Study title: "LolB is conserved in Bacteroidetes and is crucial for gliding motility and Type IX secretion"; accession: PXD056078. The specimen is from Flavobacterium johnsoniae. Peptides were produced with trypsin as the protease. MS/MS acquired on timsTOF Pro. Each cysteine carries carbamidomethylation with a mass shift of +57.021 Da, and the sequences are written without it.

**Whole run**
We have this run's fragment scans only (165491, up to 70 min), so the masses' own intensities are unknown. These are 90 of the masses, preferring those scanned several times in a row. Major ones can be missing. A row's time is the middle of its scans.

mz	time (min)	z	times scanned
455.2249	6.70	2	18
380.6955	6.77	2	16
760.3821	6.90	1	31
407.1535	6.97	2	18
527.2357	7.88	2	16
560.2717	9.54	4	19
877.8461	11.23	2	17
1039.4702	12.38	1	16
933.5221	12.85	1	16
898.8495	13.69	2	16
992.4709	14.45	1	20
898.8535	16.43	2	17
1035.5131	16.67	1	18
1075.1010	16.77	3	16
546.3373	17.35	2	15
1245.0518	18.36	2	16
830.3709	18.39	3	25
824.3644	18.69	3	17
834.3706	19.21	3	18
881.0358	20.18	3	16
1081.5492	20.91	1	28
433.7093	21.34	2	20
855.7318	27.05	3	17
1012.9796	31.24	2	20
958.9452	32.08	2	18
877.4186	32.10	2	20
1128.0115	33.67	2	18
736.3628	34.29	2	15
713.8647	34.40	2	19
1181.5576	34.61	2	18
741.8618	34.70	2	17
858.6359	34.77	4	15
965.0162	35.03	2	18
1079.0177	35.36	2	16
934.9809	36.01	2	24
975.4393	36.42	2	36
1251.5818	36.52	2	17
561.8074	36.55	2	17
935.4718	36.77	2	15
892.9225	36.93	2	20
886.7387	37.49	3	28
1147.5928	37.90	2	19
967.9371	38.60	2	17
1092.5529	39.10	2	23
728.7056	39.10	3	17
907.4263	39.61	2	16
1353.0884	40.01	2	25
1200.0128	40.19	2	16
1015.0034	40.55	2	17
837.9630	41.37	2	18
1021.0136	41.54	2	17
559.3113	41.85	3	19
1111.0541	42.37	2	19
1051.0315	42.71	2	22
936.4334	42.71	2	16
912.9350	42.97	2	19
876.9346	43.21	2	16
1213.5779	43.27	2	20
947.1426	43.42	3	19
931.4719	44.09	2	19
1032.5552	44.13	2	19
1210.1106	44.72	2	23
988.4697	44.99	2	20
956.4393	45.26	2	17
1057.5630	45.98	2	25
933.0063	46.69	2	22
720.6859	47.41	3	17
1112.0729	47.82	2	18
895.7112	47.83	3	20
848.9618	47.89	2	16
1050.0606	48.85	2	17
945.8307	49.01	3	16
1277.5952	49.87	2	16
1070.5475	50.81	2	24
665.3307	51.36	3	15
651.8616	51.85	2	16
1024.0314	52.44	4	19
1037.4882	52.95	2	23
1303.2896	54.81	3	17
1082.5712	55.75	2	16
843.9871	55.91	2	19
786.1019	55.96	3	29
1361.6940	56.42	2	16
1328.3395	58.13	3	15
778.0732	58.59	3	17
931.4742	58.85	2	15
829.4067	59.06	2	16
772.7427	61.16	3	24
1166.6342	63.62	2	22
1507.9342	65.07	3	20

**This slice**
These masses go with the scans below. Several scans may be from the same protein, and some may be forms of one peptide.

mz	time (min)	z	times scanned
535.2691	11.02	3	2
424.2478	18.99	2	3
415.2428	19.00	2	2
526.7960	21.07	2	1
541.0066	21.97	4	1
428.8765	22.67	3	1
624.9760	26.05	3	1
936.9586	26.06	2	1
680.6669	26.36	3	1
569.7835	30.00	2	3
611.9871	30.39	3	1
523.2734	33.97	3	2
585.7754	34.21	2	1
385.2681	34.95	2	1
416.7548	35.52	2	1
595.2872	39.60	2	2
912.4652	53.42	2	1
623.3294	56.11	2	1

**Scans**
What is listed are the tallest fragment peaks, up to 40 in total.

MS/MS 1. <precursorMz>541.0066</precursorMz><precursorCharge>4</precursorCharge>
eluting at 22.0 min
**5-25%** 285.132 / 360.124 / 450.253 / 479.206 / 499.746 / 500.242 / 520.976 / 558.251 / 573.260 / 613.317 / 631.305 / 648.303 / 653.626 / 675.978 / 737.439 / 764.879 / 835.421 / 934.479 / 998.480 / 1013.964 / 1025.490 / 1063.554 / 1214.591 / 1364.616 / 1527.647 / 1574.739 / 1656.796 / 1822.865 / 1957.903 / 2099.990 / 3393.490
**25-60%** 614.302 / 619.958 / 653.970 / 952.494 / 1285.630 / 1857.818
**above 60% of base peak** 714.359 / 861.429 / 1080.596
Proposed sequence: TTTSNEDKASQHFTYFQR
Posterior probability: 90%
Source protein: Outermembrane protein (SAMN05444388_10461, A0A1M5M656)
Peak annotations: y5 at 714.36; y6 at 861.43; y15(3+) at 619.96; y15 at 1857.82; y3 at 450.25; y4 at 613.32; y13 at 1656.80; y16(3+) at 653.63; y7(2+) at 499.75; y7 at 998.48; b11-18(2+) at 573.26

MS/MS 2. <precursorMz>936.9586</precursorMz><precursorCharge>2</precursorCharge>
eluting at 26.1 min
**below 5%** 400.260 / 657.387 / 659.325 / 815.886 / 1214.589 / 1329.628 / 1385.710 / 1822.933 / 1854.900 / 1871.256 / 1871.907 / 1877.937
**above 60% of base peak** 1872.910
Proposed sequence: IETSLDGENQEAWRPK
Posterior probability: 45%
Close rivals: IETSIDGENQEAWRPK, probability 45%
Source protein: Candidate deacetylase Carbohydrate esterase family 14 (Fjoh_4717, A5FAR1)
Peak annotations, assuming the first: precursor at 1872.91; y14(2+) at 815.89; b6 at 659.33; y10 at 1214.59; y11 at 1329.63; y5 at 657.39; y3 at 400.26

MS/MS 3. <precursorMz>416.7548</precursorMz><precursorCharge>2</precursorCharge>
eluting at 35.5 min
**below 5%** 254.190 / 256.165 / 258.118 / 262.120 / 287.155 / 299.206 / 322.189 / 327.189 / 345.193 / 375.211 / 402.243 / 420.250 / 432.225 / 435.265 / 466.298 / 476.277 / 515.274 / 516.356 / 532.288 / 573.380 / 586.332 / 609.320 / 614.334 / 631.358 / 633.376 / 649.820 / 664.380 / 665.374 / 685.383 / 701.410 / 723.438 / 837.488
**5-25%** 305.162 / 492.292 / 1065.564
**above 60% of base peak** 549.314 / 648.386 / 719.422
Proposed sequence: IAVGGIFR
Posterior probability: 99%
Source protein: Outermembrane protein (SAMN05444388_10461, A0A1M5M656)
Peak annotations: y6 at 648.39; y7 at 719.42; y5 at 549.31; y4 at 492.29; y2-17 at 305.16; y6-17 at 631.36; y5-17 at 532.29; y2 at 322.19; y3 at 435.27

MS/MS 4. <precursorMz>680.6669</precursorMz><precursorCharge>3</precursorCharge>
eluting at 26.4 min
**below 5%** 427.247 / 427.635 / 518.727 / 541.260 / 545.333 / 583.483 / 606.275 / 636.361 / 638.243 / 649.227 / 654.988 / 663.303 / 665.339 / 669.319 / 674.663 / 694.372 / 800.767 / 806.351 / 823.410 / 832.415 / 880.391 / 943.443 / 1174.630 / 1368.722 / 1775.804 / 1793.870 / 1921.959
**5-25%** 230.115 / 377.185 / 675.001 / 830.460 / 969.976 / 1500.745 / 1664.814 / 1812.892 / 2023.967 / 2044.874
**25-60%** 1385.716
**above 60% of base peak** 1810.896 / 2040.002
Proposed sequence: TQFYDPNSKEPSTPITSK
Posterior probability: 99%
Source protein: Candidate deacetylase Carbohydrate esterase family 14 (Fjoh_4717, A5FAR1)
Peak annotations: y16 at 1810.90; precursor at 2040.00; y13 at 1385.72; y14 at 1500.75; y8 at 830.46; precursor-17(3+) at 675.00; b2 at 230.12; b3 at 377.19; y17(2+) at 969.98; y13-17 at 1368.72; y5 at 545.33; precursor-18(3+) at 674.66; b9(2+) at 541.26; y16-17 at 1793.87; y15(2+) at 832.42; b5-17 at 638.24; y15-18(2+) at 823.41; y11 at 1174.63

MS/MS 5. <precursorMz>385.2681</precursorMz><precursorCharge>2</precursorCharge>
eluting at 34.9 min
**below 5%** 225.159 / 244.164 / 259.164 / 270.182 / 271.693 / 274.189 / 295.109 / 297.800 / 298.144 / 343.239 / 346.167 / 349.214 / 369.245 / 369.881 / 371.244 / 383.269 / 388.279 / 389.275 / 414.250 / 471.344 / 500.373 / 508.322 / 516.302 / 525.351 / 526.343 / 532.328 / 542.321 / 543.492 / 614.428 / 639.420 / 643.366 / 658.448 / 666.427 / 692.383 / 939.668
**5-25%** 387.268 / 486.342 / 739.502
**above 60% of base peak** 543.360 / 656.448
Proposed sequence: ILGVLVR
Posterior probability: 99%
Source protein: Candidate deacetylase Carbohydrate esterase family 14 (Fjoh_4717, A5FAR1)
Peak annotations: y5 at 543.36; y6 at 656.45; y4 at 486.34; y3 at 387.27; y5-17 at 526.34; y6-17 at 639.42; y2 at 274.19; LGV internal at 270.18; b4 at 383.27

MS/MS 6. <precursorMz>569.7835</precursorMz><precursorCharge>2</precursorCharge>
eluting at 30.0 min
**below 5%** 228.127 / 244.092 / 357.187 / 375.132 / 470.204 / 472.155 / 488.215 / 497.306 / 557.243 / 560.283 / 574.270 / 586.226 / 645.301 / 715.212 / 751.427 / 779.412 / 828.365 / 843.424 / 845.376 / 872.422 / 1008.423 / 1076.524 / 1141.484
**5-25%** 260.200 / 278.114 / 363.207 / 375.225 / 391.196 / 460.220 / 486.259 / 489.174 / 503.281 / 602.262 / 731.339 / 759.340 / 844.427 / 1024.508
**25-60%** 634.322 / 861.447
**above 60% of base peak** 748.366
Proposed sequence: GGYINMQDIK
Posterior probability: 99%
Source protein: Outermembrane protein (SAMN05444388_10461, A0A1M5M656)
Peak annotations: y6 at 748.37; y7 at 861.45; y5 at 634.32; NMQD internal at 489.17; y4 at 503.28; y6-17 at 731.34; b3 at 278.11; y3 at 375.23; y4-17 at 486.26; y7-17 at 844.43; b4 at 391.20; y8 at 1024.51; y2 at 260.20; MQD internal at 375.13; y7-18 at 843.42; b5-17 at 488.22; QD internal at 244.09

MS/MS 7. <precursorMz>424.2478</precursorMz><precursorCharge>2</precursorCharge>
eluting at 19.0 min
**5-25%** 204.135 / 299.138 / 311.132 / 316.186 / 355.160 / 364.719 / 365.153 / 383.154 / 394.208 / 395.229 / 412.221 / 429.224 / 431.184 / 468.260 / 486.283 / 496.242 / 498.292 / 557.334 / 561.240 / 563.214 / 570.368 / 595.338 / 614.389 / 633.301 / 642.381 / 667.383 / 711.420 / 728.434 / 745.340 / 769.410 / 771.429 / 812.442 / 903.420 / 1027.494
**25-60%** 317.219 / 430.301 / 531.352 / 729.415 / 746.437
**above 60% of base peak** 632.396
Proposed sequence: TNTTLLGK
Posterior probability: 99%
Source protein: Outermembrane protein (SAMN05444388_10461, A0A1M5M656)
Peak annotations: y6 at 632.40; y5 at 531.35; y7 at 746.44; y3 at 317.22; y4 at 430.30; y7-17 at 729.42; b3-18 at 299.14; y6-18 at 614.39; y7-18(2+) at 364.72; y2 at 204.14; y7-18 at 728.43; TTL internal at 316.19

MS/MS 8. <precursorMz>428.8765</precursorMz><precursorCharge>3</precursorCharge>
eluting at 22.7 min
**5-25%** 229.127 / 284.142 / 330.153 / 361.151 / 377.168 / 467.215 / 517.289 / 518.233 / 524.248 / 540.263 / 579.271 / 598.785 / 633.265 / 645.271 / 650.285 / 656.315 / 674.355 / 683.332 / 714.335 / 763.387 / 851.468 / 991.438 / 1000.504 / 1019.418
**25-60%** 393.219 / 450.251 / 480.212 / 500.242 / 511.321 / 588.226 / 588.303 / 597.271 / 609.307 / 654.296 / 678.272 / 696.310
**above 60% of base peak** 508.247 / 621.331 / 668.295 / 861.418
Proposed sequence: ASQHFTYFQR
Posterior probability: 60%
Close rivals: other, probability 40%
Source protein: Outermembrane protein (SAMN05444388_10461, A0A1M5M656), if the peptide is right
Peak annotations: y6 at 861.42; y3 at 450.25; b6-18 at 654.30; y9-17(2+) at 598.79

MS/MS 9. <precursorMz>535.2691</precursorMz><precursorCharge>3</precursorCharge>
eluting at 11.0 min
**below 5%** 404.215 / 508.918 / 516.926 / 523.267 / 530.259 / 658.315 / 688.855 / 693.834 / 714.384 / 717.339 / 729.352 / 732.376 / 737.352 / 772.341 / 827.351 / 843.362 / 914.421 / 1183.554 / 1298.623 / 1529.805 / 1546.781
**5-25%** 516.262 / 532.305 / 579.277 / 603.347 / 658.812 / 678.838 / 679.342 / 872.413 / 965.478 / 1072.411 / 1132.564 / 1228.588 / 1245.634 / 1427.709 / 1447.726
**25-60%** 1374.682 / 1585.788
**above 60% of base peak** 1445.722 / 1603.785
Proposed sequence: GTAEIRDEEAKDAAK
Posterior probability: 99%
Source protein: Candidate deacetylase Carbohydrate esterase family 14 (Fjoh_4717, A5FAR1)
Peak annotations: y13 at 1445.72; y12 at 1374.68; y11 at 1245.63; y12-17(2+) at 679.34; y14(3+) at 516.26; y13-18 at 1427.71; y10 at 1132.56; y6 at 603.35; y5 at 532.31; b8 at 872.41; y12-18(2+) at 678.84; b11-17 at 1183.55; y4 at 404.22; y14 at 1546.78; y7 at 732.38; b12(2+) at 658.32; y7-18 at 714.38; b13(2+) at 693.83; b14(2+) at 729.35

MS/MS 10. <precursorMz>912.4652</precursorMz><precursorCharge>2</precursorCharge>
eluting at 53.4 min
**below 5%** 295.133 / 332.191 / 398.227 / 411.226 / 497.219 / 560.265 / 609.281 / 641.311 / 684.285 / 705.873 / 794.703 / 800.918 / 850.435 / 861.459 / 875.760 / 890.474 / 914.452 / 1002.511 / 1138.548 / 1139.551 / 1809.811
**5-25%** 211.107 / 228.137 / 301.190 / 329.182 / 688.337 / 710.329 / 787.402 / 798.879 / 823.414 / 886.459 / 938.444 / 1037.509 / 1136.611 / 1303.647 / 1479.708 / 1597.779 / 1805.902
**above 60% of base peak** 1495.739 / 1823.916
Proposed sequence: NITPDFVVDITGFEEK
Posterior probability: 99%
Source protein: Candidate deacetylase Carbohydrate esterase family 14 (Fjoh_4717, A5FAR1)
Peak annotations: y13 at 1495.74; b3 at 329.18; y14(2+) at 798.88; y9 at 1037.51; y8 at 938.44; b2 at 228.14; y7 at 823.41; y6 at 710.33; b2-17 at 211.11; b7 at 787.40; b8 at 886.46; a3 at 301.19; b6 at 688.34; y5 at 609.28

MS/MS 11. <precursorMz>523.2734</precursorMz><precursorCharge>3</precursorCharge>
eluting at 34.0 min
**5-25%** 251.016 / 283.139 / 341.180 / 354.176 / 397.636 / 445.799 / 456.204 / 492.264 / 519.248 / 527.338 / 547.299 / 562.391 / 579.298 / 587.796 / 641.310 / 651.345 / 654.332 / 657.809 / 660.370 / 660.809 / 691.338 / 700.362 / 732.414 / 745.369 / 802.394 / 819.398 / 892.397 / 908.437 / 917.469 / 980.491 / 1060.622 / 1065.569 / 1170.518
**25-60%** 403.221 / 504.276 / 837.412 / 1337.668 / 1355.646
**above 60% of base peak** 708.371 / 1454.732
Proposed sequence: LVGKDFAEGFTVER
Posterior probability: 99%
Source protein: Candidate deacetylase Carbohydrate esterase family 14 (Fjoh_4717, A5FAR1)
Peak annotations: y6 at 708.37; y13 at 1454.73; y4 at 504.28; y12 at 1355.65; y7 at 837.41; y12-18 at 1337.67; y5 at 651.35; y9-18(2+) at 519.25; y8 at 908.44; y11-17(2+) at 641.31; y6-17 at 691.34; b6 at 660.37; y7-18 at 819.40; b9 at 917.47

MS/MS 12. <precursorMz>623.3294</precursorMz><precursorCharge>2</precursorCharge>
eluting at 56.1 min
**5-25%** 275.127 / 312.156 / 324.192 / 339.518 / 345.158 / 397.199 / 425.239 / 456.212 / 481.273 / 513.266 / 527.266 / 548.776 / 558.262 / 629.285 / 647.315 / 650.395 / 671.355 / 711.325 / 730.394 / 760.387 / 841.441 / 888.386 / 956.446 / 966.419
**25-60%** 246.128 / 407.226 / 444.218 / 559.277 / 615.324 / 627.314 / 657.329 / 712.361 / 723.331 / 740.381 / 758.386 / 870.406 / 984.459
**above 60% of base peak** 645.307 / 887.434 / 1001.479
Proposed sequence: CLAVNSLENLL
Posterior probability: 99%
Source protein: Candidate deacetylase Carbohydrate esterase family 14 (Fjoh_4717, A5FAR1)
Peak annotations: b6 at 645.31; b9 at 1001.48; b8 at 887.43; b8-17 at 870.41; a2 at 246.13; b7 at 758.39; b7-18 at 740.38; b9-17 at 984.46; a7 at 730.39; b3 at 345.16; y6-17 at 671.36; b5 at 558.26

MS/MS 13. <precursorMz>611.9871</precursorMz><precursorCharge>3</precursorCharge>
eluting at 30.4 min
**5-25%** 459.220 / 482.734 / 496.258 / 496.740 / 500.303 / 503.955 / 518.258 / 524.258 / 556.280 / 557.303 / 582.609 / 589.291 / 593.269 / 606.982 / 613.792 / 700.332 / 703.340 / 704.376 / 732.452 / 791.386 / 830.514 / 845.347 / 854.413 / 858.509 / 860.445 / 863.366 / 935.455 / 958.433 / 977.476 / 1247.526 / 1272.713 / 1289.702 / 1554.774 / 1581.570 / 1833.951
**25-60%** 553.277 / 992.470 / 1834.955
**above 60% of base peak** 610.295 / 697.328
Proposed sequence: KYKPEIVLCNAIDDR
Posterior probability: 90%
Source protein: Candidate deacetylase Carbohydrate esterase family 14 (Fjoh_4717, A5FAR1)
Peak annotations: y7 at 863.37; y6 at 703.34; b9-18(2+) at 557.30; y4 at 518.26; precursor at 1833.95; a7 at 830.51; b7 at 858.51; y5 at 589.29; y8-18 at 958.43; y7-18 at 845.35

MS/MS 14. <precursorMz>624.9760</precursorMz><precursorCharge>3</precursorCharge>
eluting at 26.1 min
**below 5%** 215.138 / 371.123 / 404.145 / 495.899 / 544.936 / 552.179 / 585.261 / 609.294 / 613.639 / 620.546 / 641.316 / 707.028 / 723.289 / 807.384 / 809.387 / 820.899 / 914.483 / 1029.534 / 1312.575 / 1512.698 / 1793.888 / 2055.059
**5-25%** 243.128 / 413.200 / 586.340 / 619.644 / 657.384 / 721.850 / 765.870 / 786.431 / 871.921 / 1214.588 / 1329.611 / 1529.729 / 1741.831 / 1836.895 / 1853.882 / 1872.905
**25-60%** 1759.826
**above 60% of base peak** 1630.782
Proposed sequence: IETSLDGENQEAWRPK
Posterior probability: 50%
Close rivals: IETSIDGENQEAWRPK, probability 50%
Source protein: Candidate deacetylase Carbohydrate esterase family 14 (Fjoh_4717, A5FAR1)
Peak annotations, assuming the first: y14 at 1630.78; y15 at 1759.83; y11 at 1329.61; y13 at 1529.73; precursor at 1872.91; y10 at 1214.59; y4 at 586.34; y5 at 657.38; y12(2+) at 721.85; y6 at 786.43; y15-18 at 1741.83; b4-18 at 413.20; b6-18 at 641.32; y13-17 at 1512.70; a2 at 215.14; y14-17(2+) at 807.38; y7 at 914.48; y11-17 at 1312.58

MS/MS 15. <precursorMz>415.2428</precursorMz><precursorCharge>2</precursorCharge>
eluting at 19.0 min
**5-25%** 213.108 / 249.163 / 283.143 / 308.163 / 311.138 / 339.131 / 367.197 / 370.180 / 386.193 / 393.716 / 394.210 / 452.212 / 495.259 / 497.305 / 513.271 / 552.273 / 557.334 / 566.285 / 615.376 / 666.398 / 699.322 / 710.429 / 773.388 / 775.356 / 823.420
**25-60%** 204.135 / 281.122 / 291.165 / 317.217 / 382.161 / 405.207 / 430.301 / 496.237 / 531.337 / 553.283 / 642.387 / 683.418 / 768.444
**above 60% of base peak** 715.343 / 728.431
Against scan 7, this peptide measures about 18.01 Da lighter. Shared peaks include scan 7's y2, y3 and y4. Moved by the same mass: scan 7's y7 to 728.43.
Proposed sequence: TNT[-18.0106]TLLGK
Posterior probability: 65%
Close rivals: TNTT[-18.0106]LLGK, probability 20%; other, probability 15%
Source protein: Outermembrane protein (SAMN05444388_10461, A0A1M5M656)
Peak annotations, assuming the first: y7 at 728.43; y3 at 317.22; y4 at 430.30; b3-18 at 281.12; b5-17 at 496.24; y2 at 204.14; b5 at 513.27; y7-18 at 710.43; b5-18 at 495.26

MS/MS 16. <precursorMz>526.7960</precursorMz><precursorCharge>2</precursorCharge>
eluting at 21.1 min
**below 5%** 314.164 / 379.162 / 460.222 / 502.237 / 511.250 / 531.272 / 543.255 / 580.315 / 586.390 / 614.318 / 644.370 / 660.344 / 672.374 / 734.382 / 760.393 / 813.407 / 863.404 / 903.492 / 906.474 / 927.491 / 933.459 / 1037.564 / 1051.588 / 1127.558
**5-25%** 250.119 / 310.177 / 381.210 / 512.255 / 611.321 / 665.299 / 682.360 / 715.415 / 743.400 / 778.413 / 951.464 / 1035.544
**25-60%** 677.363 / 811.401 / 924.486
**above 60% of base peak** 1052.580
Proposed sequence: KIEAVMAYK
Posterior probability: 99%
Source protein: Candidate deacetylase Carbohydrate esterase family 14 (Fjoh_4717, A5FAR1)
Peak annotations: precursor at 1052.58; y7 at 811.40; y8 at 924.49; y6 at 682.36; y2 at 310.18; y3 at 381.21; y4 at 512.26; y5 at 611.32; b6 at 672.37; b8 at 906.47

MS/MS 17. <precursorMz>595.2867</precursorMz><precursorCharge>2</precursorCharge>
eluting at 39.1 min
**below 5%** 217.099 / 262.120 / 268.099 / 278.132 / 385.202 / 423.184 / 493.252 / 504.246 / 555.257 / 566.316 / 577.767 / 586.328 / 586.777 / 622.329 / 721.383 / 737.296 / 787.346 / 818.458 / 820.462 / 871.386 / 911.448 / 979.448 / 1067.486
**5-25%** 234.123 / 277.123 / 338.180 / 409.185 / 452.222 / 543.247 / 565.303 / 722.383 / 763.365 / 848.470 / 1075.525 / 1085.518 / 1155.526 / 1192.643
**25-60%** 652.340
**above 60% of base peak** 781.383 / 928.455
Proposed sequence: NFFESLNYR
Posterior probability: 99%
Source protein: Candidate deacetylase Carbohydrate esterase family 14 (Fjoh_4717, A5FAR1)
Peak annotations: y7 at 928.46; y6 at 781.38; y5 at 652.34; b3 at 409.19; y8 at 1075.53; y3 at 452.22; a2 at 234.12; y6-18 at 763.37; y4 at 565.30; y2 at 338.18; precursor-17(2+) at 586.78; b2 at 262.12

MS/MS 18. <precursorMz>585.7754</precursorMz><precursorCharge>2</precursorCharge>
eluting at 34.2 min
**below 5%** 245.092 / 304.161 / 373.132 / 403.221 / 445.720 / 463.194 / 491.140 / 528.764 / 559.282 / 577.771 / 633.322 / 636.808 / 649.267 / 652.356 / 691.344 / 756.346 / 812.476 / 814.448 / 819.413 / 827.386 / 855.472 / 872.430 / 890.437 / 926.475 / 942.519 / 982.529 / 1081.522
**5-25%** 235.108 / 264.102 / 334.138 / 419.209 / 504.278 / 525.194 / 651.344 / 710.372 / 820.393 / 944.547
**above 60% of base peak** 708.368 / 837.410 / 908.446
Relative to scan 11, this peptide measures about 397.26 Da lighter. Recurring here: that scan's y4, y5, y6, y7 and y8.
Proposed sequence: DFAEGFTVER
Posterior probability: 99%
Source protein: Candidate deacetylase Carbohydrate esterase family 14 (Fjoh_4717, A5FAR1)
Peak annotations: y6 at 708.37; y7 at 837.41; y8 at 908.45; a2 at 235.11; y5 at 651.34; y4 at 504.28; b3 at 334.14; y7(2+) at 419.21; y2 at 304.16; y8-18(2+) at 445.72; b6-18 at 649.27; b2-18 at 245.09; y6-17 at 691.34; y8-18 at 890.44

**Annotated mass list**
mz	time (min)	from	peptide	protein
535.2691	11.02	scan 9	GTAEIRDEEAKDAAK	Candidate deacetylase Carbohydrate esterase family 14 (A5FAR1)
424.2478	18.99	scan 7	TNTTLLGK	Outermembrane protein (A0A1M5M656)
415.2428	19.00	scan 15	TNT[-18.0106]TLLGK (site uncertain)	Outermembrane protein (A0A1M5M656)
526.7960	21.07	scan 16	KIEAVMAYK	Candidate deacetylase Carbohydrate esterase family 14 (A5FAR1)
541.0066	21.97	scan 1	TTTSNEDKASQHFTYFQR	Outermembrane protein (A0A1M5M656)
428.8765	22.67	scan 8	ASQHFTYFQR (uncertain)	Outermembrane protein (A0A1M5M656), if the peptide is right
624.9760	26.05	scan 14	IETSLDGENQEAWRPK (I or L uncertain)	Candidate deacetylase Carbohydrate esterase family 14 (A5FAR1)
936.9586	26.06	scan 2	IETSLDGENQEAWRPK (I or L uncertain)	Candidate deacetylase Carbohydrate esterase family 14 (A5FAR1)
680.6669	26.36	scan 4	TQFYDPNSKEPSTPITSK	Candidate deacetylase Carbohydrate esterase family 14 (A5FAR1)
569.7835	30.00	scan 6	GGYINMQDIK	Outermembrane protein (A0A1M5M656)
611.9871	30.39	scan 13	KYKPEIVLCNAIDDR	Candidate deacetylase Carbohydrate esterase family 14 (A5FAR1)
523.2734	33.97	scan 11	LVGKDFAEGFTVER	Candidate deacetylase Carbohydrate esterase family 14 (A5FAR1)
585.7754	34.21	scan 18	DFAEGFTVER	Candidate deacetylase Carbohydrate esterase family 14 (A5FAR1)
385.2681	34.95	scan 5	ILGVLVR	Candidate deacetylase Carbohydrate esterase family 14 (A5FAR1)
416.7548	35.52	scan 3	IAVGGIFR	Outermembrane protein (A0A1M5M656)
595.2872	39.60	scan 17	NFFESLNYR	Candidate deacetylase Carbohydrate esterase family 14 (A5FAR1)
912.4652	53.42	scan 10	NITPDFVVDITGFEEK	Candidate deacetylase Carbohydrate esterase family 14 (A5FAR1)
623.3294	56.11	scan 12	CLAVNSLENLL	Candidate deacetylase Carbohydrate esterase family 14 (A5FAR1)

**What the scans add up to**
- Scans 1, 3, 6, 7 and 15: 4 peptides of Outermembrane protein (SAMN05444388_10461, A0A1M5M656). These scans cover residues 222-229, 264-291 and 293-300 of its 301 residues. Scan 8 may belong here too.
- Scans 2, 4, 5, 9, 10, 11, 12, 13, 14, 16, 17 and 18: 11 peptides of Candidate deacetylase Carbohydrate esterase family 14 (Fjoh_4717, A5FAR1). These scans cover residues 47-68, 94-108, 131-146, 156-207 and 214-238 of its 238 residues.